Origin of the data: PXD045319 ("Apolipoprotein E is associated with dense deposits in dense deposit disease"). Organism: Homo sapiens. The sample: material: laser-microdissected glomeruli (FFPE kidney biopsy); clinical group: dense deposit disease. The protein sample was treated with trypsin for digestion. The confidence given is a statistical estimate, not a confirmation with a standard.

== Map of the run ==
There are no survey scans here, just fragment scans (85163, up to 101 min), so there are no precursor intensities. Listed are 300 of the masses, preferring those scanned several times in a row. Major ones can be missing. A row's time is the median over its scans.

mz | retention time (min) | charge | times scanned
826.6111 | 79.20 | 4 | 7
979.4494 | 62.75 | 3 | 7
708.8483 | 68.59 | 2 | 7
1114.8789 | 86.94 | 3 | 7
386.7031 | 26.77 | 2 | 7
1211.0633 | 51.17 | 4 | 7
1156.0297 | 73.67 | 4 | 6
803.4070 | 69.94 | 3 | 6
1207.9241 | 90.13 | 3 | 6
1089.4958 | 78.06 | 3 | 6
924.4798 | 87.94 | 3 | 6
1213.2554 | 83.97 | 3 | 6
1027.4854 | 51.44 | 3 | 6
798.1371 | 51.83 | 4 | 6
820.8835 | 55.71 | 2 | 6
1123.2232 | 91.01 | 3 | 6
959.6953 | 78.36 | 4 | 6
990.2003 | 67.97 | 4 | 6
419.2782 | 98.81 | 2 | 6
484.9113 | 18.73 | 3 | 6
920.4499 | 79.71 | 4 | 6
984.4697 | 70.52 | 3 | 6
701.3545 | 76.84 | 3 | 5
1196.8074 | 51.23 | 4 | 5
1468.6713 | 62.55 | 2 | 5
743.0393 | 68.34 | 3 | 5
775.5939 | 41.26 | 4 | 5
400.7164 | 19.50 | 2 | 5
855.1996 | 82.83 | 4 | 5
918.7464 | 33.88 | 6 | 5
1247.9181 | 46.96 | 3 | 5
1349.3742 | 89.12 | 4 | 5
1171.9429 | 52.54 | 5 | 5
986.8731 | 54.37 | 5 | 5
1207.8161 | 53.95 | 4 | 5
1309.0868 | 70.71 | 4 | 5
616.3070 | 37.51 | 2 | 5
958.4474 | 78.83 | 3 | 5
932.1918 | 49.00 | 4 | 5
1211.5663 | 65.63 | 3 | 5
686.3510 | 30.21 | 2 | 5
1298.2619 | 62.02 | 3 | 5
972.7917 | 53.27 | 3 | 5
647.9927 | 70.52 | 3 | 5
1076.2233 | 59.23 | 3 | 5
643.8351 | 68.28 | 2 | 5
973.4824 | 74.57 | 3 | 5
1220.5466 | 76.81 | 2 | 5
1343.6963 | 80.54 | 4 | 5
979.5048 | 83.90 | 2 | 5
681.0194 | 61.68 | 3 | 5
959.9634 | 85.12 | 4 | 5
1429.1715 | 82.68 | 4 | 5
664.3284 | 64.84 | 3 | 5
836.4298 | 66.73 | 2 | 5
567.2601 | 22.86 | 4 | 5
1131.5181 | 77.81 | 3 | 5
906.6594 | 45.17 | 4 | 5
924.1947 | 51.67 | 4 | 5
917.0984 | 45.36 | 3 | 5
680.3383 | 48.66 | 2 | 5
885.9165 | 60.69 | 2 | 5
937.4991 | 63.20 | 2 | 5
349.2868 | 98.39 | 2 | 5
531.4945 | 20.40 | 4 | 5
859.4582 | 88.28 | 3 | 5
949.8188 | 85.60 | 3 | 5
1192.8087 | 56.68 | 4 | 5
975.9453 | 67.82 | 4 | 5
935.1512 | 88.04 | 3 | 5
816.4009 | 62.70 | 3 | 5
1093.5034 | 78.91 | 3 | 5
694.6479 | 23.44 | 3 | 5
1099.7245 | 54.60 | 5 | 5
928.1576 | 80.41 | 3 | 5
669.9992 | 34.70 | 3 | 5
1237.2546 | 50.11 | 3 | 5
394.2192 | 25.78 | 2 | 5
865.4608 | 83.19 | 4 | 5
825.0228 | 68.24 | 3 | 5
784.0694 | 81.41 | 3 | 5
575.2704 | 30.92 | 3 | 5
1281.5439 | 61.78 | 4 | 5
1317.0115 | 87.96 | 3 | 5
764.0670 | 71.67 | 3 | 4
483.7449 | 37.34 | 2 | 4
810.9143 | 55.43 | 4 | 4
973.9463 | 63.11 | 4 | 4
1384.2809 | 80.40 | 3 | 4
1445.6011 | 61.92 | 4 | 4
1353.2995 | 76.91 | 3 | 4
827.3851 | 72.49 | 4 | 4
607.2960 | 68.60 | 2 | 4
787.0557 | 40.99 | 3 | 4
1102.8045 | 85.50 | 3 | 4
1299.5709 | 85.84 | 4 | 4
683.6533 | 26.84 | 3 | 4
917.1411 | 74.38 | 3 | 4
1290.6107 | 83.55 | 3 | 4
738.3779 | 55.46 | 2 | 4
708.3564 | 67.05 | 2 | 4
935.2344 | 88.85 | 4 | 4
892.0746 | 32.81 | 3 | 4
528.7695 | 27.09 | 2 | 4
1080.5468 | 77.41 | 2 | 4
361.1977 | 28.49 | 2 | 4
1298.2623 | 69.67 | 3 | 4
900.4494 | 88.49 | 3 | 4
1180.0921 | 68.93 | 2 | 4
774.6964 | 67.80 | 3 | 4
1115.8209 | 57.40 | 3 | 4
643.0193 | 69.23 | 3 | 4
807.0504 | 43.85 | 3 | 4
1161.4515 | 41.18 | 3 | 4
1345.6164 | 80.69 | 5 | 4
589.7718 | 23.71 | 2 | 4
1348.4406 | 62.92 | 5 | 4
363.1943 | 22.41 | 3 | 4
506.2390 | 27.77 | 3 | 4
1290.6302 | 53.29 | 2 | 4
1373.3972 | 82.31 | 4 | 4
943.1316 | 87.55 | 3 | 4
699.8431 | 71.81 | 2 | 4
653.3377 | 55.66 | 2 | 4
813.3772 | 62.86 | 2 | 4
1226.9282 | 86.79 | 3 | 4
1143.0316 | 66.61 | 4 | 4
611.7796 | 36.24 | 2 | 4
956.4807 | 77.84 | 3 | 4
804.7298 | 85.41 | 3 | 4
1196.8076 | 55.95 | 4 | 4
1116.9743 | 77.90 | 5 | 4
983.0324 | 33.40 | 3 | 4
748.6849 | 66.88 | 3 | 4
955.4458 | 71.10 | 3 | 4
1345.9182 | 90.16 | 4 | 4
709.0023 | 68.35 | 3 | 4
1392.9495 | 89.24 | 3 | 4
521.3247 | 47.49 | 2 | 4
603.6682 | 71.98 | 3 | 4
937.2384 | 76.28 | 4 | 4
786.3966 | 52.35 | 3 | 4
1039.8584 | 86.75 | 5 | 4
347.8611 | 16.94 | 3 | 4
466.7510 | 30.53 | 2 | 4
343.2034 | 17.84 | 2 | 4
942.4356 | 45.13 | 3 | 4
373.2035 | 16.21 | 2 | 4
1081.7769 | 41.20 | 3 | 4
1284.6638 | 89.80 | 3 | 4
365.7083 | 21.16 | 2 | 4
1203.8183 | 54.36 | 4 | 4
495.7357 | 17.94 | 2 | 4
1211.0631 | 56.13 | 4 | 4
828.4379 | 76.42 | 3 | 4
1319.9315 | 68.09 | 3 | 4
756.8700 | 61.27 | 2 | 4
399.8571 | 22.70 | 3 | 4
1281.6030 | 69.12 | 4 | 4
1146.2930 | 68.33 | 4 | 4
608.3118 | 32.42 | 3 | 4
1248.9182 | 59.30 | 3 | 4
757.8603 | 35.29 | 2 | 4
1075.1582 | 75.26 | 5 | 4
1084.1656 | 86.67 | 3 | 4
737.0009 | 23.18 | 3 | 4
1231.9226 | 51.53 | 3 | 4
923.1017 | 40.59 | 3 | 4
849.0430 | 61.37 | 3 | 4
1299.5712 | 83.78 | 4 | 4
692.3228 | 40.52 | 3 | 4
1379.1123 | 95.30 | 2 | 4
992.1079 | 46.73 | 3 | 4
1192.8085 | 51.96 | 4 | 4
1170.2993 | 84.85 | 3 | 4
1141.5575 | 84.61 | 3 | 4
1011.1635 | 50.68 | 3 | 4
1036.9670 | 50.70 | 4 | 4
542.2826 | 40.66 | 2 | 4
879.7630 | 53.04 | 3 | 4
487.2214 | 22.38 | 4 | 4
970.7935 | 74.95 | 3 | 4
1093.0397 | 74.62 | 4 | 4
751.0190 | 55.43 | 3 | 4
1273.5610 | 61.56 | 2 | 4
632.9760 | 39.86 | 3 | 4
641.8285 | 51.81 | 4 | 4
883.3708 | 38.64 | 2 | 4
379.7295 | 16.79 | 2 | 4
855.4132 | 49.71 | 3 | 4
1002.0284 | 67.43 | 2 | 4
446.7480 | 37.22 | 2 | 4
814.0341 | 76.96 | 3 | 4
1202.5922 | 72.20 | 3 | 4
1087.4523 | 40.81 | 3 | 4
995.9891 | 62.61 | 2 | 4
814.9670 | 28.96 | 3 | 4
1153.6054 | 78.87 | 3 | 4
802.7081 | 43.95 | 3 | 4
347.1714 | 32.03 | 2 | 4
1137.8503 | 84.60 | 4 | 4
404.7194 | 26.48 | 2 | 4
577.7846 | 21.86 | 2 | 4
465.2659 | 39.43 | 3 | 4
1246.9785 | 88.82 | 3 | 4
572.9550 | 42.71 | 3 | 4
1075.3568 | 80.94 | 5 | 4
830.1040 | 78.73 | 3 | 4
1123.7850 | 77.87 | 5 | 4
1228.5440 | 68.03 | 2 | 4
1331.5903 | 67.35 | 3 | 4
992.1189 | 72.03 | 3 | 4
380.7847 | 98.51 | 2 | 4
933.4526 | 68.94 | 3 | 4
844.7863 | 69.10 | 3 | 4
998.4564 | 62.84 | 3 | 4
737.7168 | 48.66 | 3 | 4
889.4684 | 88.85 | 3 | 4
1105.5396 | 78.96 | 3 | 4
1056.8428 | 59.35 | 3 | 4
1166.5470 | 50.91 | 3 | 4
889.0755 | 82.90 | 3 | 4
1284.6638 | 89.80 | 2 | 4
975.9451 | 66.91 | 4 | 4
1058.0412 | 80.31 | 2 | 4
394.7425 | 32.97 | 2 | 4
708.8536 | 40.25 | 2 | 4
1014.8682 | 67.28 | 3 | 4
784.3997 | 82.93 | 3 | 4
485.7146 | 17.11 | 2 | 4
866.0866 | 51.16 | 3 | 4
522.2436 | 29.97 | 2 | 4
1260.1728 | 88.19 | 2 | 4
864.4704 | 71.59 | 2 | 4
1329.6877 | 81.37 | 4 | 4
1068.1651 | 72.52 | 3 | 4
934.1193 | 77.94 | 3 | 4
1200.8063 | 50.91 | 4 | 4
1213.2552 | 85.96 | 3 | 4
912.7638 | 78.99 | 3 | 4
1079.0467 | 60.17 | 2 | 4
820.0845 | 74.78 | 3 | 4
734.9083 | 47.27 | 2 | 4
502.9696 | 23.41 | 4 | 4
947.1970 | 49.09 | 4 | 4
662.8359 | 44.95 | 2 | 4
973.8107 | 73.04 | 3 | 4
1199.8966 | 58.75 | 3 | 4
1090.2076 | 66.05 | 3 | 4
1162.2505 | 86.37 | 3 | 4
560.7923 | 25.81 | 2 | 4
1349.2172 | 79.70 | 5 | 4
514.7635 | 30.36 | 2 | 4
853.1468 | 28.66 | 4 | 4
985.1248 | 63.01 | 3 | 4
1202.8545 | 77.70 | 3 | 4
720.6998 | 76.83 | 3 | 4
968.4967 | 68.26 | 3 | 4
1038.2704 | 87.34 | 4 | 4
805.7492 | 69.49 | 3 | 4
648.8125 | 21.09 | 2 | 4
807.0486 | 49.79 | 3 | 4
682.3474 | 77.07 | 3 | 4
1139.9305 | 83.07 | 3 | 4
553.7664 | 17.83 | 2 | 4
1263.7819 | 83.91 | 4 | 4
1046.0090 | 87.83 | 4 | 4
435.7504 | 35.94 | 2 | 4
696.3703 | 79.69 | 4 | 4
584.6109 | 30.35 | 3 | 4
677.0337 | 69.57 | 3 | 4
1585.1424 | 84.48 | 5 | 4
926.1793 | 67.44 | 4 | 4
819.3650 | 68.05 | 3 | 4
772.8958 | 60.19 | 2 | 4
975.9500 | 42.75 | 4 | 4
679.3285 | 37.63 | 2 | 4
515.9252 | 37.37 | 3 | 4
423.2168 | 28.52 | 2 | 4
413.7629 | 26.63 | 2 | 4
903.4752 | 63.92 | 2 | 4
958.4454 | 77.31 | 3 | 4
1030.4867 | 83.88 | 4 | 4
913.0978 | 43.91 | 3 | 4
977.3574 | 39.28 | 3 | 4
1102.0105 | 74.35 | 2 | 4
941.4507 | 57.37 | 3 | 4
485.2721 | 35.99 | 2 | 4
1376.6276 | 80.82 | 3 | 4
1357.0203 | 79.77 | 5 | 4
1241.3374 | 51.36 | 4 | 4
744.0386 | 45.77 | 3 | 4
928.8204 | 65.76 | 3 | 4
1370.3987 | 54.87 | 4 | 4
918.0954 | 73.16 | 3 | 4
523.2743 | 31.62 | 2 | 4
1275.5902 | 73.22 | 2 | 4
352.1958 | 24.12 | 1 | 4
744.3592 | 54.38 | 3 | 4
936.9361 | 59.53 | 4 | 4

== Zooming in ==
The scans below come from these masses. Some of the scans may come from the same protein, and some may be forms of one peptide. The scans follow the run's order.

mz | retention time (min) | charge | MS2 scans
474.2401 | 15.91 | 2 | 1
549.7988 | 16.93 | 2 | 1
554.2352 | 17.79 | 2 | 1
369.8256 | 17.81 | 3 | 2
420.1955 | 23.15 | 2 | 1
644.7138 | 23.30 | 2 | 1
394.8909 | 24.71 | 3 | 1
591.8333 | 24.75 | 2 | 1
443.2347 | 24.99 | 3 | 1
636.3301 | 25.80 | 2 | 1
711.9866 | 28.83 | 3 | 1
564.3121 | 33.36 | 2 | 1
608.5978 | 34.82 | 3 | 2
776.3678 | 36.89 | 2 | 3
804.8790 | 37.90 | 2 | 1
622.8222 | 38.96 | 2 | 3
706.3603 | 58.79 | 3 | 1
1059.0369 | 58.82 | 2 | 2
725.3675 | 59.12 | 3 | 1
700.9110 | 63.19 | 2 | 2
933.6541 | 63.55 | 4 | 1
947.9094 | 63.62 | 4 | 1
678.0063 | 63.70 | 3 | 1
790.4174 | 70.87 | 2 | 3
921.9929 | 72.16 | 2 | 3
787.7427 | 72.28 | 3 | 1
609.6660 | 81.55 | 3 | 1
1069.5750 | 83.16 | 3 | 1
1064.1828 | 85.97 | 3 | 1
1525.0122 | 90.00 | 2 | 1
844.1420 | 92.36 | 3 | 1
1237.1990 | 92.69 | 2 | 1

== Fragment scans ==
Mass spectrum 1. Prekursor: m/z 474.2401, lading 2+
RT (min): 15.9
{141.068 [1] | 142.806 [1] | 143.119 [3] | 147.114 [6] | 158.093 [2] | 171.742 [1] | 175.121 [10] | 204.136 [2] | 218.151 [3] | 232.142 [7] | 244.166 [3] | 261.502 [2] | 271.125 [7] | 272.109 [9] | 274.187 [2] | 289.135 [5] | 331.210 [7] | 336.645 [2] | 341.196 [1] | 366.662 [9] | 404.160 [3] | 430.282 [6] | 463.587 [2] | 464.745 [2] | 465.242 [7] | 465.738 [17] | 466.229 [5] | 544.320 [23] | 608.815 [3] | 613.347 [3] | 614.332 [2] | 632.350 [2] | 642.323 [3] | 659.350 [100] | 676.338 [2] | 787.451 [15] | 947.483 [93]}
Interpreted peaks: 175.121: y_1 +R | 232.142: y_2 +G | 331.210: y_3 +V | 430.282: y_4 +V | 544.320: y_5 +N | 659.350: y_6 +N[+0.9840] | 787.451: y_7 +K | 289.135: b_2 +C[+57.0215]K | 404.160: b_3 +N[+0.9840] | 158.093: y_1-NH3 | 642.323: y_6-NH3 | 271.125: b_2-H2O | 272.109: b_2-NH3 | 465.242: prec-H2O 2+ | 465.738: prec-NH3 2+ | 947.483: prec
Candidate peptides: {"C[+57.0215]KN[+0.9840]NVVGR": "very high"}
Source protein: Basement membrane-specific heparan sulfate proteoglycan core protein (HSPG2, P98160)

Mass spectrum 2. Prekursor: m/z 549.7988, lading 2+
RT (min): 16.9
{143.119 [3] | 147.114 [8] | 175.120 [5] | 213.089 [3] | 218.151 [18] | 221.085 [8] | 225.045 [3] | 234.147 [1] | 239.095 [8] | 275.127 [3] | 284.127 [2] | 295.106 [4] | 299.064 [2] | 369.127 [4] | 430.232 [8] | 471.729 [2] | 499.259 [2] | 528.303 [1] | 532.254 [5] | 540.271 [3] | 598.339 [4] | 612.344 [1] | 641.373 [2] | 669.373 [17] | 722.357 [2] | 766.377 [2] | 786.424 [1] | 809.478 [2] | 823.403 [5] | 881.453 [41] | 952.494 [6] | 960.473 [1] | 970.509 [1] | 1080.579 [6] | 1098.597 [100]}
Interpreted peaks: 147.114: y_1 +K | 218.151: y_2 +A | 430.232: y_4 +PD | 598.339: b_5 | 669.373: b_6 +A | 881.453: b_8 +PD | 952.494: b_9 +A | 641.373: a_6 | 1098.597: prec | 284.127: internal APD
Candidate peptides: {"[+57.0215]-VRGEVAPDAK": "low"}
Source protein: Galectin-1 (LGALS1, P09382), if the peptide is right

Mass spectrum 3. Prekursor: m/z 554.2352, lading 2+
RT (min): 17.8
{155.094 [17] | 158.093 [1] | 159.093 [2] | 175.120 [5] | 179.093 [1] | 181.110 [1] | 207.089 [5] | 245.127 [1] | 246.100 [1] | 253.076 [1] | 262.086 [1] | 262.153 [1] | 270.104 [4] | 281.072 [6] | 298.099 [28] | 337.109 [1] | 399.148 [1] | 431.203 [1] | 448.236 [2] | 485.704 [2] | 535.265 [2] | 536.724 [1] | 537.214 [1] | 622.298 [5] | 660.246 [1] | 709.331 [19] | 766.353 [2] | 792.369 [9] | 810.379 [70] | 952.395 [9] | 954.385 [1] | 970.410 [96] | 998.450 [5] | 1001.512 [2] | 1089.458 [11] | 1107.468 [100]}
Interpreted peaks: 175.120: y_1 +R | 262.153: y_2 +S | 448.236: y_3 +W | 535.265: y_4 +S | 622.298: y_5 +S | 709.331: y_6 +S | 810.379: y_7 +T | 970.410: y_8 +C[+57.0215] | 485.704: y_8 2+ | 298.099: b_2 +HC[+57.0215] | 399.148: b_3 +T | 660.246: b_6 +SSS | 158.093: y_1-NH3 | 245.127: y_2-NH3 | 431.203: y_3-NH3 | 792.369: y_7-H2O | 952.395: y_8-H2O | 270.104: a_2 | 1107.468: prec | 262.086: internal C[+57.0215]T | 159.093: immonium W
Candidate peptides: {"HC[+57.0215]TSSSWSR": "very high"}
Source protein: Basement membrane-specific heparan sulfate proteoglycan core protein (HSPG2, P98160)

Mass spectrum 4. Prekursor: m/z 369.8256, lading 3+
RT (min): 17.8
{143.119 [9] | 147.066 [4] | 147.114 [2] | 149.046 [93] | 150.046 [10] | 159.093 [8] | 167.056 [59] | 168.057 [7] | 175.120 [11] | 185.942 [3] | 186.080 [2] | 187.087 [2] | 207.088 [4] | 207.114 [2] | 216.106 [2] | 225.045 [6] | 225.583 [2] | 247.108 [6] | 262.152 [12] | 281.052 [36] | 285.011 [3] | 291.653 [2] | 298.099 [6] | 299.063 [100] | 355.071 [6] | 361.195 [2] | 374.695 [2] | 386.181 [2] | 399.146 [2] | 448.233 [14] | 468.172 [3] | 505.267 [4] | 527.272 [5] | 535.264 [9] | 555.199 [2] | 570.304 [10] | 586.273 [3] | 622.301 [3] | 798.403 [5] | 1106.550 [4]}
The same neutral mass as scan 3, in a different charge state and at about the same time. The peaks in common include that scan's b_2, b_3, y_1, y_2, y_3, y_4 and y_5.
Interpreted peaks: 175.120: y_1 +R | 262.152: y_2 +S | 448.233: y_3 +W | 535.264: y_4 +S | 622.301: y_5 +S | 298.099: b_2 +HC[+57.0215] | 399.146: b_3 +T | 216.106: y_3-NH3 2+ | 468.172: b_4-H2O | 555.199: b_5-H2O | 159.093: immonium W
Candidate peptides: {"HC[+57.0215]TSSSWSR": "very high"}
Source protein: Basement membrane-specific heparan sulfate proteoglycan core protein (HSPG2, P98160)

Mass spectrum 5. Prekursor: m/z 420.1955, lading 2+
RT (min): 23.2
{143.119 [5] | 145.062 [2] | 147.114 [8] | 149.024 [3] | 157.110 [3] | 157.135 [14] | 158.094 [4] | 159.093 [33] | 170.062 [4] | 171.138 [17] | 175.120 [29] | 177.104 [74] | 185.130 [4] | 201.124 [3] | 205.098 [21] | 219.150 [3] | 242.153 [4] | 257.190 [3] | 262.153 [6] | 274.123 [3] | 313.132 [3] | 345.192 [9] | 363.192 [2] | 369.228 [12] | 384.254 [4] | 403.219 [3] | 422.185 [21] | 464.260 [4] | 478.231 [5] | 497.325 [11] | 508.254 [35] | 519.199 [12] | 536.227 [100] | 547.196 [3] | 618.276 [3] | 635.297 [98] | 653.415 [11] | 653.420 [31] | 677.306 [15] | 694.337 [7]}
Interpreted peaks: 175.120: y_1 +R | 262.153: y_2 +S | 422.185: y_3 +C[+57.0215] | 536.227: y_4 +N | 635.297: y_5 +V | 205.098: b_2 +GF | 157.110: y_1-H2O | 158.094: y_1-NH3 | 519.199: y_4-NH3 | 618.276: y_5-NH3 | 177.104: a_2
Candidate peptides: {"GFVNC[+57.0215]SR": "very high"}
Source protein: Eosinophil peroxidase (EPX, P11678)

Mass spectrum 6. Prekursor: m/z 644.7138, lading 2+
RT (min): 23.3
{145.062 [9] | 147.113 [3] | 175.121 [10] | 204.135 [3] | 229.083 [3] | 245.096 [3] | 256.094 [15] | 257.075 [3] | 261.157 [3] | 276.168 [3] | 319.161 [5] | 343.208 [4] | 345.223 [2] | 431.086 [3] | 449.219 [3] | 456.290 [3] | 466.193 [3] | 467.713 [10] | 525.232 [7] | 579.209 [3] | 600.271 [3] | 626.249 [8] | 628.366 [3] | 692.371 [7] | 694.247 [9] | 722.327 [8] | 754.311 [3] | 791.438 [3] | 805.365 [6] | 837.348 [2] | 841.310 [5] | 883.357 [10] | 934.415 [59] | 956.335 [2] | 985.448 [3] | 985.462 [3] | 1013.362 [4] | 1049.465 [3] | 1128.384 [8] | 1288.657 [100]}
Interpreted peaks: 175.121: y_1 +R | 579.209: y_4 +C[+57.0215]ED | 694.247: y_5 +D | 841.310: y_6 +F | 956.335: y_7 +D | 1013.362: y_8 +G | 1128.384: y_9 +D
Candidate peptides: {"C[+57.0215]DGDFDC[+57.0215]EDR": "high"}
Source protein: Basement membrane-specific heparan sulfate proteoglycan core protein (HSPG2, P98160)

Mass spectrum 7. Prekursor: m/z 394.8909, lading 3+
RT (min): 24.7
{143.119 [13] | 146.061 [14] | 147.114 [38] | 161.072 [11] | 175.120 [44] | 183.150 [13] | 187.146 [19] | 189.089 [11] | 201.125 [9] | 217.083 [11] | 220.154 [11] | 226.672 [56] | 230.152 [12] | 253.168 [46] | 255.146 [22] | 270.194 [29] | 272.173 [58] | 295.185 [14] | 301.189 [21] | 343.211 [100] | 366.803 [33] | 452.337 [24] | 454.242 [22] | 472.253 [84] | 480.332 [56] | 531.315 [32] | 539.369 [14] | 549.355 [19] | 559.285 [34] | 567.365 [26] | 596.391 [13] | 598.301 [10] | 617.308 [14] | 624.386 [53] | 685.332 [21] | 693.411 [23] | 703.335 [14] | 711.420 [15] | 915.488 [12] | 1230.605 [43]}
Interpreted peaks: 175.120: y_1 +R | 272.173: y_2 +P | 343.211: y_3 +A | 472.253: y_4 +E | 559.285: y_5 +S | 703.335: y_7 +SG | 270.194: b_2 +LR | 480.332: b_4 +PL | 567.365: b_5 +S | 624.386: b_6 +G | 711.420: b_7 +S | 255.146: y_2-NH3 | 454.242: y_4-H2O | 598.301: y_6-H2O | 685.332: y_7-H2O | 253.168: b_2-NH3 | 549.355: b_5-H2O | 693.411: b_7-H2O | 452.337: a_4 | 539.369: a_5 | 596.391: a_6 | 189.089: internal SE-CO | 201.125: internal LS | 217.083: internal SE
Candidate peptides: {"LRPLSGSEAPR": "very high"}
Source protein: Apolipoprotein A-V (APOA5, Q6Q788)

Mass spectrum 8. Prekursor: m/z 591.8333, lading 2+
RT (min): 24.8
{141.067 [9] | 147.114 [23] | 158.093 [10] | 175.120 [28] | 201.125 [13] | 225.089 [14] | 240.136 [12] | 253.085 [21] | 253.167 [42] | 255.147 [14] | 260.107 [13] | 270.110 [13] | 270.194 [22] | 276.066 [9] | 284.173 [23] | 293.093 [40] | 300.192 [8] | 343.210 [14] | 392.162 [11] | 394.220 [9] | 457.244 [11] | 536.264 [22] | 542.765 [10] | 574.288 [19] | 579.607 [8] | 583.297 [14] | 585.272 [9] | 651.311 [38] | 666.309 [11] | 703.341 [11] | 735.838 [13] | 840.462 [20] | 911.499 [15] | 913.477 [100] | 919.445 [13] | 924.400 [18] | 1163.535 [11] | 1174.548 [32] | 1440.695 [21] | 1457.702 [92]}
The same neutral mass as scan 7, at another charge and at about the same time. Shared peaks include that scan's b_2, y_1, y_3 and y_7.
Interpreted peaks: 175.120: y_1 +R | 343.210: y_3 +AP | 703.341: y_7 | 913.477: y_9 +PL | 457.244: y_9 2+ | 270.194: b_2 +LR | 840.462: b_8 | 911.499: b_9 +A | 158.093: y_1-NH3 | 255.147: y_2-NH3 | 253.167: b_2-NH3
Candidate peptides: {"LRPLSGSEAPR": "very high"}
Source protein: Apolipoprotein A-V (APOA5, Q6Q788)

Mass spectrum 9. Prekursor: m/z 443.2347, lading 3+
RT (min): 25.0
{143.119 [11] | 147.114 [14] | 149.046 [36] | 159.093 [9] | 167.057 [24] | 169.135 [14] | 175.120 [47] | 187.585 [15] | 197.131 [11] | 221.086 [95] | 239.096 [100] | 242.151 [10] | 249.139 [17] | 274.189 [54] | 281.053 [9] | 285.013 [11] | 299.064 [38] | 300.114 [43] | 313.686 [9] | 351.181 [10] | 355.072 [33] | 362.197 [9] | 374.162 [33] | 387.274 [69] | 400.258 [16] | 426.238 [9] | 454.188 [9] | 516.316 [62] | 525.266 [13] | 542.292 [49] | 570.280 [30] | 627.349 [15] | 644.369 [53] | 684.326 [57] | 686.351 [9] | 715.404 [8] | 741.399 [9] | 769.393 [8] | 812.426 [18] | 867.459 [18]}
Interpreted peaks: 175.120: y_1 +R | 274.189: y_2 +V | 387.274: y_3 +I | 516.316: y_4 +E | 644.369: y_5 +Q | 374.162: b_2 +[+57.0215]-C[+57.0215]R | 187.585: b_2 2+ | 570.280: b_4 +PV | 684.326: b_5 +N | 627.349: y_5-NH3 | 313.686: y_5-H2O 2+ | 741.399: y_6-NH3 | 454.188: b_3-NH3 | 542.292: a_4 | 169.135: internal PV-CO | 197.131: internal PV
Candidate peptides: {"[+57.0215]-C[+57.0215]RPVNQEIVR": "moderate"}
Source protein: Basement membrane-specific heparan sulfate proteoglycan core protein (HSPG2, P98160), if the peptide is right

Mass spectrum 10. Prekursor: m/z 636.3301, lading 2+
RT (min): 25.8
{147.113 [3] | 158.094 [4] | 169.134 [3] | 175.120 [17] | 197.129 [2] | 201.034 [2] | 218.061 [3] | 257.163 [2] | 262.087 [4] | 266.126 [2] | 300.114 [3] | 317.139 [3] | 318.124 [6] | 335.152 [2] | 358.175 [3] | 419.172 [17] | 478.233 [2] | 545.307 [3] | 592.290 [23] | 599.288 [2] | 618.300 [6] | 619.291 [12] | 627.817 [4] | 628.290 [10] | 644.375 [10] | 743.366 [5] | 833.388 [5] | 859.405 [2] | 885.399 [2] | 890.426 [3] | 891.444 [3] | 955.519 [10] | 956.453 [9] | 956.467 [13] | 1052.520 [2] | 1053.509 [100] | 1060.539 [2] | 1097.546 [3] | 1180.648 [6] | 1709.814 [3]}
Interpreted peaks: 175.120: y_1 +R | 644.375: y_5 | 955.519: y_8 +PVN[+0.9840] | 317.139: b_2 +C[+57.0215]R | 628.290: b_5 +PVN[+0.9840] | 885.399: b_7 +QE | 1097.546: b_9 +IV | 158.094: y_1-NH3 | 257.163: y_2-NH3 | 300.114: b_2-NH3 | 627.817: prec-NH3 2+
Candidate peptides: {"C[+57.0215]RPVN[+0.9840]QEIVR": "moderate"}
Source protein: Basement membrane-specific heparan sulfate proteoglycan core protein (HSPG2, P98160), if the peptide is right

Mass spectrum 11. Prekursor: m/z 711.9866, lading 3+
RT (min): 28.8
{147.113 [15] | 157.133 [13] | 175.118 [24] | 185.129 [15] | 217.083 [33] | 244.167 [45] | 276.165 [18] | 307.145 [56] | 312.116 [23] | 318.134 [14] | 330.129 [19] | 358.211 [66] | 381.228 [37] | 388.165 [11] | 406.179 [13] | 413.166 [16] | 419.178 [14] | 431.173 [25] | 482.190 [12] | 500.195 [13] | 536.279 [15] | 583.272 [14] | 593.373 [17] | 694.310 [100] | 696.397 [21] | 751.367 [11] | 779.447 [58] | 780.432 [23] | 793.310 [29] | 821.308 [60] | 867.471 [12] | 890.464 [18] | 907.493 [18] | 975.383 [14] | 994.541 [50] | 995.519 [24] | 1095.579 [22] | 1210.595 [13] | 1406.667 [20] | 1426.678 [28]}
Interpreted peaks: 147.113: y_1 +K | 358.211: y_4 +PGG | 696.397: y_7 +PIQ | 867.471: y_9 +GN | 821.308: b_6 | 975.383: b_8 +PG | 793.310: a_6
Candidate peptides: {"[+57.0215]-RC[+57.0215]ESC[+57.0215]APGYEGNPIQPGGK": "very low"}
Source protein: Basement membrane-specific heparan sulfate proteoglycan core protein (HSPG2, P98160), if the peptide is right

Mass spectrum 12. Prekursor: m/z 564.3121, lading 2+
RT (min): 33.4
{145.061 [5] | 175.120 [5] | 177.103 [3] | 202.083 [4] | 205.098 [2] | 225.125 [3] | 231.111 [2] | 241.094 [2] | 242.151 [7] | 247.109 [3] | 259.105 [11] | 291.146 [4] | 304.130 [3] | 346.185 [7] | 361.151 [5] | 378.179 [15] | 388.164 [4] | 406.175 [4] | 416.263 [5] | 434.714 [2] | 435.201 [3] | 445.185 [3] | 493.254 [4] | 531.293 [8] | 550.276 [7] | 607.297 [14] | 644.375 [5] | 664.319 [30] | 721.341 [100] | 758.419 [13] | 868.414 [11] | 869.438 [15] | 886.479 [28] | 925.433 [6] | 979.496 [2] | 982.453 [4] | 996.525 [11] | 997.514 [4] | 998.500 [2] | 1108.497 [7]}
Interpreted peaks: 175.120: y_1 +R | 416.263: y_3 +QL | 531.293: y_4 +D | 644.375: y_5 +L | 758.419: y_6 +N | 886.479: y_7 +Q | 242.151: b_2 +IQ | 996.525: y_8-H2O | 997.514: y_8-NH3 | 225.125: b_2-NH3
Candidate peptides: {"IQQNLDQLR": "very high"}
Source protein: Apolipoprotein A-V (APOA5, Q6Q788)

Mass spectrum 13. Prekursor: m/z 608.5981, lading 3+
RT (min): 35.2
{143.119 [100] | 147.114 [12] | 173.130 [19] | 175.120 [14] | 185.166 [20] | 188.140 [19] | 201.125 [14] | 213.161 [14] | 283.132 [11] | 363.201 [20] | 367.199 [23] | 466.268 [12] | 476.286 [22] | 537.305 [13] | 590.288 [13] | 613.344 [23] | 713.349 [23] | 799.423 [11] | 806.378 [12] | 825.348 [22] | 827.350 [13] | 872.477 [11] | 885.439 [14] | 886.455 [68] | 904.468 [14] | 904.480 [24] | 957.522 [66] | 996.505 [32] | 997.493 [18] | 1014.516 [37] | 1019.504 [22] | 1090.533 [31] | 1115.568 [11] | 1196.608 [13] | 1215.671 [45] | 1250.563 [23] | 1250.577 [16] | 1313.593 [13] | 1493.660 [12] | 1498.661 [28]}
Interpreted peaks: 175.120: y_1 +R | 363.201: y_3 +ST | 476.286: y_4 +L | 613.344: y_5 +H | 904.468: y_8 +GSF | 1019.504: y_9 +D | 1090.533: y_10 +A | 1250.563: y_11 +C[+57.0215] | 1493.660: y_13 +NE | 827.350: y_14 2+ +C[+57.0215] | 825.348: b_14 2+ | 886.455: y_8-H2O | 143.119: a_1 | 173.130: internal LS-CO | 201.125: internal LS
Candidate peptides: {"[+57.0215]-LC[+57.0215]NEC[+57.0215]ADGSFHLSTR": "high"}
Source protein: Basement membrane-specific heparan sulfate proteoglycan core protein (HSPG2, P98160)

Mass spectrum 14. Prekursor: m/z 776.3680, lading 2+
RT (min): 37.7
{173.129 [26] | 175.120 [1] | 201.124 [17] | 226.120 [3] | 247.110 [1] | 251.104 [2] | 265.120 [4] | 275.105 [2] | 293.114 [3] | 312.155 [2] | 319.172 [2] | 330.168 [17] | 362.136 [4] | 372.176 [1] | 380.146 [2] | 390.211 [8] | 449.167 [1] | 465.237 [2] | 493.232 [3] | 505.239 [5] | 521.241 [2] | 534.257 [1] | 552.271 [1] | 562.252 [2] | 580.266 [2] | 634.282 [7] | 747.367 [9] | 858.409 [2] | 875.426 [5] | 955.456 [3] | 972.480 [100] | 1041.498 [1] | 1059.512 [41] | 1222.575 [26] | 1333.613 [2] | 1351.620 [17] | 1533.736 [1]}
Interpreted peaks: 175.120: y_1 +R | 319.172: y_3 +GS | 390.211: y_4 +A | 505.239: y_5 +D | 634.282: y_6 +E | 747.367: y_7 +L | 875.426: y_8 +Q | 972.480: y_9 +P | 1059.512: y_10 +S | 1222.575: y_11 +Y | 1351.620: y_12 +E | 201.124: b_2 +SI | 330.168: b_3 +E | 493.232: b_4 +Y | 580.266: b_5 +S | 955.456: y_9-NH3 | 1041.498: y_10-H2O | 1333.613: y_12-H2O | 312.155: b_3-H2O | 562.252: b_5-H2O | 173.129: a_2 | 465.237: a_4 | 552.271: a_5 | 226.120: internal PQ | 251.104: internal YS | 265.120: internal EY-CO | 275.105: internal EY-H2O | 293.114: internal EY | 362.136: internal EYS-H2O | 380.146: internal EYS
Candidate peptides: {"SIEYSPQLEDAGSR": "very high"}
Source protein: Basement membrane-specific heparan sulfate proteoglycan core protein (HSPG2, P98160)

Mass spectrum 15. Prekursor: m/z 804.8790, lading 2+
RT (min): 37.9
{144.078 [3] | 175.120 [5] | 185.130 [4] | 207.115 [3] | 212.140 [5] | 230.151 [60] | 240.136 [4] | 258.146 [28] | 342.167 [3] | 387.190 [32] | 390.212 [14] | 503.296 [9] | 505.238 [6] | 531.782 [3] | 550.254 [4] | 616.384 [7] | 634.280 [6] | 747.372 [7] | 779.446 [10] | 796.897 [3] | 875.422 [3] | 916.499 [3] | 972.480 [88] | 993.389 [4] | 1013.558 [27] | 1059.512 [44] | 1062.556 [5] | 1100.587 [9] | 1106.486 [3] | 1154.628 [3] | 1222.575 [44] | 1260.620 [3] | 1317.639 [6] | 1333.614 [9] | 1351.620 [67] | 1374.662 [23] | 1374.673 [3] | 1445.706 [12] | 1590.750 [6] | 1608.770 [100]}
Against scan 14, the neutral mass is about 57.02 Da heavier. Shared peaks include that scan's y_5, y_6, y_7, y_8, y_9, y_10, y_11 and y_12. Moved by the same mass: scan 14's b_2 to 258.146, b_3 to 387.190, b_4 to 550.254.
Interpreted peaks: 175.120: y_1 +R | 390.212: y_4 +AGS | 505.238: y_5 +D | 634.280: y_6 +E | 747.372: y_7 +L | 875.422: y_8 +Q | 972.480: y_9 +P | 1059.512: y_10 +S | 1222.575: y_11 +Y | 1351.620: y_12 +E | 258.146: b_2 +[+57.0215]-SI | 387.190: b_3 +E | 550.254: b_4 +Y | 1333.614: y_12-H2O | 240.136: b_2-H2O | 230.151: a_2
Candidate peptides: {"[+57.0215]-SIEYSPQLEDAGSR": "low"}
Source protein: Basement membrane-specific heparan sulfate proteoglycan core protein (HSPG2, P98160), if the peptide is right

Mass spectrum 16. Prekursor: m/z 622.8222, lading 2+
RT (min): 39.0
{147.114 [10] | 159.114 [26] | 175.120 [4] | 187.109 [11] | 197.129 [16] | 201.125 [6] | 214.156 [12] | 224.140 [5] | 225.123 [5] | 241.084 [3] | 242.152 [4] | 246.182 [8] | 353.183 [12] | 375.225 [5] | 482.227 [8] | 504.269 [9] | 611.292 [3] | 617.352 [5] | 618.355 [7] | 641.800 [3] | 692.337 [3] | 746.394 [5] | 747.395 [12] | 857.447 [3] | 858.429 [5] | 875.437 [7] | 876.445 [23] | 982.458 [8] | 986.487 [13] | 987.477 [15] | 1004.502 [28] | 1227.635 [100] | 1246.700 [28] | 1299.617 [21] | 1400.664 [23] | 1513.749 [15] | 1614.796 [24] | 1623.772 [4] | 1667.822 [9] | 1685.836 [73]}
Interpreted peaks: 147.114: y_1 +K | 246.182: y_2 +V | 375.225: y_3 +E | 504.269: y_4 +E | 617.352: y_5 +L | 746.394: y_6 +E | 875.437: y_7 +E | 242.152: b_2 +QL | 224.140: b_2-H2O | 225.123: b_2-NH3 | 353.183: b_3-NH3 | 482.227: b_4-NH3 | 214.156: a_2
Candidate peptides: {"QLQEELEEVK": "very high"}
Source protein: Apolipoprotein A-V (APOA5, Q6Q788)

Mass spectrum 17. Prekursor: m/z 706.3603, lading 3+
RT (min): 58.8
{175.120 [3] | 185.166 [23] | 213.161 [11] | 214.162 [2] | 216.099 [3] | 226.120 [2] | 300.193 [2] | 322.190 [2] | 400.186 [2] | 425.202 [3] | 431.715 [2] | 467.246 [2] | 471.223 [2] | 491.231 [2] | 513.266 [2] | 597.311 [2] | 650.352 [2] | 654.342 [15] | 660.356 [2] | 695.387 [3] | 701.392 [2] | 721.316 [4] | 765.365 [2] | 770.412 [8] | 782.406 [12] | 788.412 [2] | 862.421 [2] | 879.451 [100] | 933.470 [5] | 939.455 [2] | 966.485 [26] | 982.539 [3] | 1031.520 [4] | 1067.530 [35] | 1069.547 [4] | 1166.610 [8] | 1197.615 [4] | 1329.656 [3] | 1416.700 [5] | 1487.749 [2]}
Interpreted peaks: 175.120: y_1 +R | 322.190: y_2 +F | 597.311: y_4 +FQ | 654.342: y_5 +G | 782.406: y_6 +Q | 879.451: y_7 +P | 966.485: y_8 +S | 1067.530: y_9 +T | 1166.610: y_10 +V | 1329.656: y_11 +Y | 1416.700: y_12 +S | 1487.749: y_13 +A | 213.161: b_2 +VI | 300.193: b_3 +S | 701.392: b_8 | 788.412: b_9 +S | 765.365: y_6-NH3 | 862.421: y_7-NH3 | 431.715: y_7-NH3 2+ | 513.266: b_6-H2O | 770.412: b_9-H2O | 933.470: b_10-H2O | 185.166: a_2 | 226.120: internal PQ
Candidate peptides: {"VISSGSVASYVTSPQGFQFR": "very high"}
Source protein: Basement membrane-specific heparan sulfate proteoglycan core protein (HSPG2, P98160)

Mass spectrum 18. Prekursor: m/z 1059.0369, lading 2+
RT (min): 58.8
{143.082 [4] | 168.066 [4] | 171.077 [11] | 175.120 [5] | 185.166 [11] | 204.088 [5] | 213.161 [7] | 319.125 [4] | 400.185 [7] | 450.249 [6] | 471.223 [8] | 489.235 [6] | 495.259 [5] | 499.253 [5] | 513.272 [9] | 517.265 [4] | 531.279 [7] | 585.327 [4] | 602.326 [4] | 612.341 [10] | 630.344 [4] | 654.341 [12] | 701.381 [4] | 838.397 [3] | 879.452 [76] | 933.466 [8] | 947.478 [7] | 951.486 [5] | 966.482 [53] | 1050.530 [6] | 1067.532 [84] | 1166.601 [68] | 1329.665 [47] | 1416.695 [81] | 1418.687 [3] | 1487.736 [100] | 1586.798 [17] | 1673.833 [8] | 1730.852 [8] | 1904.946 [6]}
Same neutral mass as scan 17, in a different charge state and at about the same time. The peaks in common include scan 17's y_5, y_7, y_8, y_9, y_10, y_11, y_12 and y_13.
Interpreted peaks: 175.120: y_1 +R | 450.249: y_3 +QF | 654.341: y_5 +GF | 879.452: y_7 +PQ | 966.482: y_8 +S | 1067.532: y_9 +T | 1166.601: y_10 +V | 1329.665: y_11 +Y | 1416.695: y_12 +S | 1487.736: y_13 +A | 1586.798: y_14 +V | 1673.833: y_15 +S | 1730.852: y_16 +G | 1904.946: y_18 +SS | 213.161: b_2 +VI | 531.279: b_6 | 630.344: b_7 +V | 701.381: b_8 +A | 951.486: b_10 +SY | 513.272: b_6-H2O | 612.341: b_7-H2O | 933.466: b_10-H2O | 185.166: a_2 | 319.125: internal SSGS
Candidate peptides: {"VISSGSVASYVTSPQGFQFR": "very high"}
Source protein: Basement membrane-specific heparan sulfate proteoglycan core protein (HSPG2, P98160)

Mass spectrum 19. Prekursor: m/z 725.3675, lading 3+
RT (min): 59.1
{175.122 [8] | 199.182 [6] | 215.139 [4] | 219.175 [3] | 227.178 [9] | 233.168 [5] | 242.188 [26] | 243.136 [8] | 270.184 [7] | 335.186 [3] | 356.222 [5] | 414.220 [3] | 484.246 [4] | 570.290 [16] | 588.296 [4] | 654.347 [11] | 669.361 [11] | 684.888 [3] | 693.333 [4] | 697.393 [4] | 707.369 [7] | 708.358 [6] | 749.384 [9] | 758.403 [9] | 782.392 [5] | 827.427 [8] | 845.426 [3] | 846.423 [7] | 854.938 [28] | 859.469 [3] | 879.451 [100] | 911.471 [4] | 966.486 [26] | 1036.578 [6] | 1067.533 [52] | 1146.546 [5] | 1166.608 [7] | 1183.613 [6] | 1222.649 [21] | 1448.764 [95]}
Compared with scan 18, the neutral mass is about 57.02 Da heavier. The peaks in common include that scan's y_1, y_5, y_7, y_8, y_9 and y_10. Moved by the same mass: scan 18's b_2 to 270.184, b_6 to 588.296, b_8 to 758.403.
Interpreted peaks: 175.122: y_1 +R | 654.347: y_5 | 782.392: y_6 +Q | 879.451: y_7 +P | 966.486: y_8 +S | 1067.533: y_9 +T | 1166.608: y_10 +V | 270.184: b_2 +[+57.0215]-VI | 588.296: b_6 | 758.403: b_8 +VA | 845.426: b_9 +S | 570.290: b_6-H2O | 669.361: b_7-H2O | 827.427: b_9-H2O | 242.188: a_2
Candidate peptides: {"[+57.0215]-VISSGSVASYVTSPQGFQFR": "moderate"}
Source protein: Basement membrane-specific heparan sulfate proteoglycan core protein (HSPG2, P98160), if the peptide is right

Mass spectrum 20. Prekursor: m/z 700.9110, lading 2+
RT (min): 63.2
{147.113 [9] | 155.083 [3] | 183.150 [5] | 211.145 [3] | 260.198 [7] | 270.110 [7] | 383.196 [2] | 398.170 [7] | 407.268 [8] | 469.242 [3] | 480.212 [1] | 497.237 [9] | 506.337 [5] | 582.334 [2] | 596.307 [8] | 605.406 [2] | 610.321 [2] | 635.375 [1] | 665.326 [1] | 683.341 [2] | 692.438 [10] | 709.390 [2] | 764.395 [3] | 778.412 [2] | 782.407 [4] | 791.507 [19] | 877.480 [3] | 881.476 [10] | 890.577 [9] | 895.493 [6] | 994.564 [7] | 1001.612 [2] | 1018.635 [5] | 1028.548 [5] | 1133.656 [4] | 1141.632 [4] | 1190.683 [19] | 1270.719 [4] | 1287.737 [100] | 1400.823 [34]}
Interpreted peaks: 147.113: y_1 +K | 260.198: y_2 +I | 407.268: y_3 +F | 506.337: y_4 +V | 605.406: y_5 +V | 692.438: y_6 +S | 791.507: y_7 +V | 890.577: y_8 +V | 1018.635: y_9 +Q | 1133.656: y_10 +D | 1190.683: y_11 +G | 1287.737: y_12 +P | 211.145: b_2 +IP | 383.196: b_4 +GD | 610.321: b_6 +QV | 709.390: b_7 +V | 895.493: b_9 +SV | 994.564: b_10 +V | 1141.632: b_11 +F | 1001.612: y_9-NH3 | 1270.719: y_12-NH3 | 778.412: b_8-H2O | 877.480: b_9-H2O | 183.150: a_2 | 1400.823: prec | 155.083: internal PG | 270.110: internal PGD | 398.170: internal PGDQ | 497.237: internal PGDQV | 596.307: internal PGDQVV
Candidate peptides: {"IPGDQVVSVVFIK": "very high"}
Source protein: Basement membrane-specific heparan sulfate proteoglycan core protein (HSPG2, P98160)

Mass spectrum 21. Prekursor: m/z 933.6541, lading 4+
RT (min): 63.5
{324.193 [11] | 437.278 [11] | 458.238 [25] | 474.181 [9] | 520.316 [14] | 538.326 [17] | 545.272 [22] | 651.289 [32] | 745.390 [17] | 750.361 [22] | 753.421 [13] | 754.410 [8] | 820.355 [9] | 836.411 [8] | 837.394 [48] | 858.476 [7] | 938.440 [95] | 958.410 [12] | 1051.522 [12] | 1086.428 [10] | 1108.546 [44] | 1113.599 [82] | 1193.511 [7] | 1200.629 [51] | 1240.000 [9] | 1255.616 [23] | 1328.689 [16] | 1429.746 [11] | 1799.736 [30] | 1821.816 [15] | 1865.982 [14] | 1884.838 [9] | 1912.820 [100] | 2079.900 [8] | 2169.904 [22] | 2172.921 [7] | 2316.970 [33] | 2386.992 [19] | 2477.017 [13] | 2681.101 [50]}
Interpreted peaks: 651.289: y_5 | 750.361: y_6 +V | 837.394: y_7 +S | 938.440: y_8 +T | 1051.522: y_9 +I | 1108.546: y_10 +G | 1255.616: y_11 +F | 820.355: b_15 2+ | 1799.736: b_16 +C[+57.0215] | 1912.820: b_17 +L | 2169.904: b_19 +PC[+57.0215] | 2316.970: b_20 +F | 2477.017: b_21 +C[+57.0215] | 2681.101: b_23 +FG
Candidate peptides: {"GPC[+57.0215]PDGHFYLEHSAAC[+57.0215]LPC[+57.0215]FC[+57.0215]FGITSVC[+57.0215]QSTR": "high"}
Source protein: Basement membrane-specific heparan sulfate proteoglycan core protein (HSPG2, P98160)

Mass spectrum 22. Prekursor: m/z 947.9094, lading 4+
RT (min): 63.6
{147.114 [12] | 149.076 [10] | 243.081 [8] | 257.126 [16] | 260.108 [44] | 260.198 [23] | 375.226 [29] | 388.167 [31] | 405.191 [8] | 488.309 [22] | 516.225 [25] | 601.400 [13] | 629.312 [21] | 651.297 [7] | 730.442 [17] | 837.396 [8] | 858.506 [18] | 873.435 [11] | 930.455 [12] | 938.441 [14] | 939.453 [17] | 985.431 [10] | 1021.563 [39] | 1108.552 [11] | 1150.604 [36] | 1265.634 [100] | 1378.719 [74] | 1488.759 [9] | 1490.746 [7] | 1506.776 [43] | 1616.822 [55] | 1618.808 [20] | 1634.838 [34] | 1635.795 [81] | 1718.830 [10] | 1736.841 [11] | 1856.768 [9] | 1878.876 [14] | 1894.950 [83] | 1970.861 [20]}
Interpreted peaks: 651.297: y_5 | 837.396: y_7 +SV | 938.441: y_8 +T | 1108.552: y_10 +GI | 1856.768: b_16 | 985.431: b_17 2+ +L
Candidate peptides: {"[+57.0215]-GPC[+57.0215]PDGHFYLEHSAAC[+57.0215]LPC[+57.0215]FC[+57.0215]FGITSVC[+57.0215]QSTR": "very low", "GPC[+57.0215]PDGH[+57.0215]FYLEHSAAC[+57.0215]LPC[+57.0215]FC[+57.0215]FGITSVC[+57.0215]QSTR": "very low", "GPC[+57.0215]PDGHFYLEH[+57.0215]SAAC[+57.0215]LPC[+57.0215]FC[+57.0215]FGITSVC[+57.0215]QSTR": "very low"}
Source protein: Basement membrane-specific heparan sulfate proteoglycan core protein (HSPG2, P98160), if the peptide is right

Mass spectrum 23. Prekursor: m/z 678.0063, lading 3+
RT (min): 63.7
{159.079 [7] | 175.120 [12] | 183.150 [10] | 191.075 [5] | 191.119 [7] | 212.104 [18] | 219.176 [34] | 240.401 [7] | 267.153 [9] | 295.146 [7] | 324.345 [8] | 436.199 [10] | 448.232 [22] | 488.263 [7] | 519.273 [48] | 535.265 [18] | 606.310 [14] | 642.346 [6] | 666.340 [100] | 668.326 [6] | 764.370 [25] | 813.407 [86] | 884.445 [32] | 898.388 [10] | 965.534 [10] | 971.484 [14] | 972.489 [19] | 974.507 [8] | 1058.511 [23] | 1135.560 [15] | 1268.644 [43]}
Interpreted peaks: 175.120: y_1 +R | 448.232: y_3 +SW | 519.273: y_4 +A | 666.340: y_5 +F | 813.407: y_6 +F | 884.445: y_7 +A | 971.484: y_8 +S | 1058.511: y_9 +S | 1268.644: y_11 +PL | 159.079: b_2 +AS | 764.370: b_8 | 974.507: b_10 +PL | 972.489: y_18-NH3 2+ | 212.104: b_3-H2O | 295.146: internal FF | 436.199: internal PNSH | 535.265: internal PNSHV
Candidate peptides: {"ASAPNSHVPLSSAFFASWR": "very high"}
Source protein: Eosinophil peroxidase (EPX, P11678)

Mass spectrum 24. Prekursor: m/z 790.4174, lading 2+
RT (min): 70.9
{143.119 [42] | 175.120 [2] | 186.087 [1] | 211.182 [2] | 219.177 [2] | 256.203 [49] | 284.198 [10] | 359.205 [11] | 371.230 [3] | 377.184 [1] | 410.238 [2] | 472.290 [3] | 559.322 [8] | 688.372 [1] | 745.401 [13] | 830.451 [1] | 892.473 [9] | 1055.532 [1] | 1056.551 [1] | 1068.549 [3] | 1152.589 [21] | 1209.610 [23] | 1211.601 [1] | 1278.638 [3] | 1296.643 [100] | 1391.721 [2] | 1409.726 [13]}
Interpreted peaks: 175.120: y_1 +R | 359.205: y_3 +PS | 472.290: y_4 +L | 559.322: y_5 +S | 745.401: y_6 +W | 892.473: y_7 +F | 1055.532: y_8 +Y | 1152.589: y_9 +P | 1209.610: y_10 +G | 1296.643: y_11 +S | 1409.726: y_12 +L | 284.198: b_2 +[+57.0215]-LL | 371.230: b_3 +S | 688.372: b_6 +GPY | 1278.638: y_11-H2O | 1391.721: y_12-H2O | 410.238: b_4-H2O | 143.119: a_1 | 256.203: a_2
Candidate peptides: {"[+57.0215]-LLSGPYFWSLPSR": "moderate"}
Source protein: Basement membrane-specific heparan sulfate proteoglycan core protein (HSPG2, P98160), if the peptide is right

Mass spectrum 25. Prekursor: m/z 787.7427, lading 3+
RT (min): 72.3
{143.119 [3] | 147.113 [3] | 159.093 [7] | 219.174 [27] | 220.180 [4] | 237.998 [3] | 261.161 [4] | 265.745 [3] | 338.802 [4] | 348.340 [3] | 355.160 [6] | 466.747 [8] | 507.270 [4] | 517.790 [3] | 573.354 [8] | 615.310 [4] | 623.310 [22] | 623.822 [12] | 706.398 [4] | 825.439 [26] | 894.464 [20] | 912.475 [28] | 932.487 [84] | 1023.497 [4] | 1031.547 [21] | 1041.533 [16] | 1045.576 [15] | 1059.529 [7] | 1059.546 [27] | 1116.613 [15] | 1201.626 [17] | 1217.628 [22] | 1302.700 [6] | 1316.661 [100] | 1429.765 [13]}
Interpreted peaks: 147.113: y_1 +K | 261.161: y_2 +N | 706.398: y_6 | 932.487: y_8 +PE | 466.747: y_8 2+ | 1045.576: y_9 +L | 1116.613: y_10 +A | 1302.700: y_11 +W | 573.354: b_4 | 825.439: b_6 +HD | 912.475: b_7 +S | 1059.529: b_8 +F | 623.310: b_9 2+ +W | 1316.661: b_10 +A | 1429.765: b_11 +L | 894.464: b_7-H2O | 1041.533: b_8-H2O | 1031.547: a_8 | 159.093: immonium W
Candidate peptides: {"[+57.0215]-RFLVHDSFWALPEQFLGNK": "moderate"}
Source protein: Basement membrane-specific heparan sulfate proteoglycan core protein (HSPG2, P98160), if the peptide is right

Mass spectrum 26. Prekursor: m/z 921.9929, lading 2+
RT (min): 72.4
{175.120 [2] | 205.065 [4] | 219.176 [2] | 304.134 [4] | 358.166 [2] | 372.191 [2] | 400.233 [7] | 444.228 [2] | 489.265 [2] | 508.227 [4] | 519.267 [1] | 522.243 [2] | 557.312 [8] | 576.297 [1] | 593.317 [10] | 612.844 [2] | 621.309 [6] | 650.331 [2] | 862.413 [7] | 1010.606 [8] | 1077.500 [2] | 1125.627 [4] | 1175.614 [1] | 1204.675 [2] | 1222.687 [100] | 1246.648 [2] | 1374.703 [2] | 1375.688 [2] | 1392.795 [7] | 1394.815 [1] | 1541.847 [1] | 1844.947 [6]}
Interpreted peaks: 175.120: y_1 +R | 400.233: y_3 +PQ | 1010.606: y_9 | 1125.627: y_10 +D | 1222.687: y_11 +P | 1392.795: y_13 +GI | 205.065: b_2 +GM[+15.9949] | 304.134: b_3 +V | 508.227: b_5 +FG | 621.309: b_6 +I | 1204.675: y_11-H2O | 444.228: b_5-CH4SO | 557.312: b_6-CH4SO | 593.317: a_6
Candidate peptides: {"GM[+15.9949]VFGIPDGVLELVPQR": "very high"}
Source protein: Basement membrane-specific heparan sulfate proteoglycan core protein (HSPG2, P98160)

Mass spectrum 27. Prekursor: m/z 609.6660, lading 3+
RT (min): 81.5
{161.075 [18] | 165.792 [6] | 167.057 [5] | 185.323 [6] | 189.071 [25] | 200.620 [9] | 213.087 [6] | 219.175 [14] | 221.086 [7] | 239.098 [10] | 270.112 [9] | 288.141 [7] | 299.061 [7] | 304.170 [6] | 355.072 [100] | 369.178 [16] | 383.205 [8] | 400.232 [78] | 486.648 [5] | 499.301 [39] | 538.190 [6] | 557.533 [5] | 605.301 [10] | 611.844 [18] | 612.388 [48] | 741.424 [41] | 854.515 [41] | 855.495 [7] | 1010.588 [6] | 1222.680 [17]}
Against scan 26, the neutral mass is about 16.00 Da lighter. Recurring here: that scan's y_3, y_9 and y_11. Moved by the same mass: that scan's b_2 to 189.071, b_3 to 288.141, b_6 to 605.301.
Interpreted peaks: 400.232: y_3 +PQR | 200.620: y_3 2+ | 499.301: y_4 +V | 612.388: y_5 +L | 741.424: y_6 +E | 854.515: y_7 +L | 1010.588: y_9 +GV | 1222.680: y_11 +PD | 611.844: y_11 2+ | 189.071: b_2 +GM | 288.141: b_3 +V | 605.301: b_6 +FGI | 383.205: y_3-NH3 | 161.075: a_2 | 213.087: internal PD | 270.112: internal PDG | 369.178: internal PDGV
Candidate peptides: {"GMVFGIPDGVLELVPQR": "very high"}
Source protein: Basement membrane-specific heparan sulfate proteoglycan core protein (HSPG2, P98160)

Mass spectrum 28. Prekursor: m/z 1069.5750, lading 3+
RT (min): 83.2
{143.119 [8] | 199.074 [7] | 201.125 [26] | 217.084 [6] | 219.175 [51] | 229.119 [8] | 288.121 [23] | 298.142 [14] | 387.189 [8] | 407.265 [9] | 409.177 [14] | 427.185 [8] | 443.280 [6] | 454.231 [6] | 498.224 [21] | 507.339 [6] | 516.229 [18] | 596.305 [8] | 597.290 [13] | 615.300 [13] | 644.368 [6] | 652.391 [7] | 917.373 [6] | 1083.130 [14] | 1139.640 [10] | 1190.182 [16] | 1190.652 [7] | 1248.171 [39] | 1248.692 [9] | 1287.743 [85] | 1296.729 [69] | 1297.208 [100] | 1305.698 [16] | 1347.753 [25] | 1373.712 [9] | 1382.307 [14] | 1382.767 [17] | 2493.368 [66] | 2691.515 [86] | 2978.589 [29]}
Interpreted peaks: none made
Candidate peptides: no reliable match

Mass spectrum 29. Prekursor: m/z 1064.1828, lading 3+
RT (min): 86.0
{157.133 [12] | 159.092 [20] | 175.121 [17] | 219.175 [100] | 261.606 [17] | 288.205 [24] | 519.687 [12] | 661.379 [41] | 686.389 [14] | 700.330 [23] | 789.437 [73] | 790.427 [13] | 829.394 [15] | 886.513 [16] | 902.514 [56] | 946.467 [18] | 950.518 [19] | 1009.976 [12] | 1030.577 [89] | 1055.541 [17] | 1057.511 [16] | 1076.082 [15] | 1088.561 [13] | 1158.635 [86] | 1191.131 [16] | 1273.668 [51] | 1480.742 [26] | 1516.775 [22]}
Interpreted peaks: 175.121: y_1 +R | 288.205: y_2 +L | 661.379: y_5 +EML | 789.437: y_6 +Q | 902.514: y_7 +I | 1030.577: y_8 +Q | 1158.635: y_10 +GA | 1273.668: y_11 +D | 700.330: b_6 | 946.467: b_8 +FV | 829.394: b_7-H2O | 1057.511: b_9-H2O | 159.092: immonium W
Candidate peptides: {"ELDGWVFVELDVGSEGNADGAQIQEMLLR": "high"}
Source protein: Basement membrane-specific heparan sulfate proteoglycan core protein (HSPG2, P98160)

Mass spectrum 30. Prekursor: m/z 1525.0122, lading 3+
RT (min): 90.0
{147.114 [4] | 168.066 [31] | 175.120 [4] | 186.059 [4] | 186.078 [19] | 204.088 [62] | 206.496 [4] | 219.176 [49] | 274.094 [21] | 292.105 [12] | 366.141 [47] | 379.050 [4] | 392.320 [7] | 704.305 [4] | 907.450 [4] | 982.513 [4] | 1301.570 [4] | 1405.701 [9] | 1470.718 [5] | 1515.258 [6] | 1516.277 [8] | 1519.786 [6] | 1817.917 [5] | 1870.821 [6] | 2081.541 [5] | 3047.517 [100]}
Interpreted peaks: none made
Candidate peptides: unidentified

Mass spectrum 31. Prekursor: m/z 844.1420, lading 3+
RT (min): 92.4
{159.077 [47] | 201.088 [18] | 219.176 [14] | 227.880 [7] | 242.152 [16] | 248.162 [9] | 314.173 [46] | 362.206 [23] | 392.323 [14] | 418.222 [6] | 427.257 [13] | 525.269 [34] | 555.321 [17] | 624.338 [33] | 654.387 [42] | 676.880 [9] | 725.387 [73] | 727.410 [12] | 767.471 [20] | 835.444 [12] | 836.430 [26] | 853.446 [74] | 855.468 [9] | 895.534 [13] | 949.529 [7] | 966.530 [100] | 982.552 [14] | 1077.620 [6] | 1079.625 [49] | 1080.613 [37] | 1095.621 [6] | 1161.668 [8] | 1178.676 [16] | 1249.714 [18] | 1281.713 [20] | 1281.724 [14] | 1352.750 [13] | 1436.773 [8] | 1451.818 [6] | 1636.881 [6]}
Interpreted peaks: 248.162: y_2 +TK | 362.206: y_3 +N | 525.269: y_4 +Y | 624.338: y_5 +V | 725.387: y_6 +T | 853.446: y_7 +Q | 966.530: y_8 +I | 1079.625: y_9 +L | 1178.676: y_10 +V | 1249.714: y_11 +A | 201.088: b_2 +AE | 314.173: b_3 +L | 427.257: b_4 +L | 555.321: b_5 +Q | 654.387: b_6 +V | 767.471: b_7 +L | 895.534: b_8 +Q | 1281.713: b_11 +SLE[+57.0215] | 1352.750: b_12 +A | 1451.818: b_13 +V | 835.444: y_7-H2O | 418.222: y_7-H2O 2+ | 1161.668: y_10-NH3 | 242.152: internal LQ
Candidate peptides: {"AELLQVLQSLE[+57.0215]AVLIQTVYNTK": "moderate"}
Source protein: Basement membrane-specific heparan sulfate proteoglycan core protein (HSPG2, P98160), if the peptide is right

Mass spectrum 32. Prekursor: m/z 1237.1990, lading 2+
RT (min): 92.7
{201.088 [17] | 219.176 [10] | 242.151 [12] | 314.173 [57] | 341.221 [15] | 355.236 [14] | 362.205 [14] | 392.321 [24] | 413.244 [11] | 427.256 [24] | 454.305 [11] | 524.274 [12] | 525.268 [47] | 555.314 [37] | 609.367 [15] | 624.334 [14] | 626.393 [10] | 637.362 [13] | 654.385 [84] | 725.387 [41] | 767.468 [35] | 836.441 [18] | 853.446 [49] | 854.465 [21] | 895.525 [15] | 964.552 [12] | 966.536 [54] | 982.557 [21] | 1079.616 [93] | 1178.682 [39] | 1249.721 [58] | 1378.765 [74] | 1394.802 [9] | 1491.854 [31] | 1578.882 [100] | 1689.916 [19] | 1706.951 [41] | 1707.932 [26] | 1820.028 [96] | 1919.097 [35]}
Interpreted peaks: 362.205: y_3 +NTK | 525.268: y_4 +Y | 624.334: y_5 +V | 725.387: y_6 +T | 853.446: y_7 +Q | 966.536: y_8 +I | 1079.616: y_9 +L | 1178.682: y_10 +V | 1249.721: y_11 +A | 1378.765: y_12 +E | 1491.854: y_13 +L | 1578.882: y_14 +S | 1706.951: y_15 +Q | 1820.028: y_16 +L | 1919.097: y_17 +V | 201.088: b_2 +AE | 314.173: b_3 +L | 427.256: b_4 +L | 555.314: b_5 +Q | 654.385: b_6 +V | 767.468: b_7 +L | 895.525: b_8 +Q | 982.557: b_9 +S | 1394.802: b_13 | 1689.916: y_15-NH3 | 637.362: b_6-NH3 | 964.552: b_9-H2O | 626.393: a_6 | 242.151: internal LQ | 341.221: internal LQV | 355.236: internal LLQ | 413.244: internal LEAV | 454.305: internal LLQV
Candidate peptides: {"AELLQVLQSLEAVLIQTVYNTK": "very high"}
Source protein: Basement membrane-specific heparan sulfate proteoglycan core protein (HSPG2, P98160)

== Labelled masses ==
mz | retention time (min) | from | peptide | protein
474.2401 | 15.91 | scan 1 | C[+57.0215]KN[+0.9840]NVVGR | HSPG2
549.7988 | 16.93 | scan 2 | [+57.0215]-VRGEVAPDAK (uncertain) | LGALS1, if the peptide is right
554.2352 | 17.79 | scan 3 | HC[+57.0215]TSSSWSR | HSPG2
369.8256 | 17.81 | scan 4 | HC[+57.0215]TSSSWSR | HSPG2
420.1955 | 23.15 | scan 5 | GFVNC[+57.0215]SR | EPX
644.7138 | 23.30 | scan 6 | C[+57.0215]DGDFDC[+57.0215]EDR | HSPG2
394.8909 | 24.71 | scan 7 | LRPLSGSEAPR | APOA5
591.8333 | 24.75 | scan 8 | LRPLSGSEAPR | APOA5
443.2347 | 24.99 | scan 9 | [+57.0215]-C[+57.0215]RPVNQEIVR (uncertain) | HSPG2, if the peptide is right
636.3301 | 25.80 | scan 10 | C[+57.0215]RPVN[+0.9840]QEIVR (uncertain) | HSPG2, if the peptide is right
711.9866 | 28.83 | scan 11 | [+57.0215]-RC[+57.0215]ESC[+57.0215]APGYEGNPIQPGGK (only a guess) | HSPG2, if the peptide is right
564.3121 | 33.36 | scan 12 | IQQNLDQLR | APOA5
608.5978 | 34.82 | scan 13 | [+57.0215]-LC[+57.0215]NEC[+57.0215]ADGSFHLSTR | HSPG2
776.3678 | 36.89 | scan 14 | SIEYSPQLEDAGSR | HSPG2
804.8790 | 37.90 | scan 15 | [+57.0215]-SIEYSPQLEDAGSR (uncertain) | HSPG2, if the peptide is right
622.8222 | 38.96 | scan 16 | QLQEELEEVK | APOA5
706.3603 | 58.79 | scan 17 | VISSGSVASYVTSPQGFQFR | HSPG2
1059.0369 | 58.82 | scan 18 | VISSGSVASYVTSPQGFQFR | HSPG2
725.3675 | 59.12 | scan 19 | [+57.0215]-VISSGSVASYVTSPQGFQFR (uncertain) | HSPG2, if the peptide is right
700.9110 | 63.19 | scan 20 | IPGDQVVSVVFIK | HSPG2
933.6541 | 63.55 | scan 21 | GPC[+57.0215]PDGHFYLEHSAAC[+57.0215]LPC[+57.0215]FC[+57.0215]FGITSVC[+57.0215]QSTR | HSPG2
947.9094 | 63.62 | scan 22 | [+57.0215]-GPC[+57.0215]PDGHFYLEHSAAC[+57.0215]LPC[+57.0215]FC[+57.0215]FGITSVC[+57.0215]QSTR (only a guess) | HSPG2, if the peptide is right
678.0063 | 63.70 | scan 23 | ASAPNSHVPLSSAFFASWR | EPX
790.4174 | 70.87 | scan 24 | [+57.0215]-LLSGPYFWSLPSR (uncertain) | HSPG2, if the peptide is right
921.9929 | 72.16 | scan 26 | GM[+15.9949]VFGIPDGVLELVPQR | HSPG2
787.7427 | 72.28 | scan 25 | [+57.0215]-RFLVHDSFWALPEQFLGNK (uncertain) | HSPG2, if the peptide is right
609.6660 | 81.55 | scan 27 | GMVFGIPDGVLELVPQR | HSPG2
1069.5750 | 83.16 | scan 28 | unlabelled | -
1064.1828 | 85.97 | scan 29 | ELDGWVFVELDVGSEGNADGAQIQEMLLR | HSPG2
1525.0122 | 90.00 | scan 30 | unlabelled | -
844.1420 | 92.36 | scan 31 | AELLQVLQSLE[+57.0215]AVLIQTVYNTK (uncertain) | HSPG2, if the peptide is right
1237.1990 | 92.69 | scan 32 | AELLQVLQSLEAVLIQTVYNTK | HSPG2

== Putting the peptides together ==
- Scans 1, 3, 4, 6, 13, 14, 17, 18, 20, 21, 26, 27, 29 and 32: 11 peptides of Basement membrane-specific heparan sulfate proteoglycan core protein (HSPG2, P98160). These scans cover residues 93-106, 126-187, 344-353, 486-534, 680-701, 894-916 and 932-940 of its 4391 residues. Scans 9, 10, 11, 15, 19, 22, 24, 25 and 31 may belong here too.
- Scans 5 and 23: 2 peptides of Eosinophil peroxidase (EPX, P11678). These scans cover residues 490-508 and 697-703 of its 715 residues.
- Scans 7, 8, 12 and 16: 3 peptides of Apolipoprotein A-V (APOA5, Q6Q788). These scans cover residues 74-84, 95-104 and 246-254 of its 366 residues.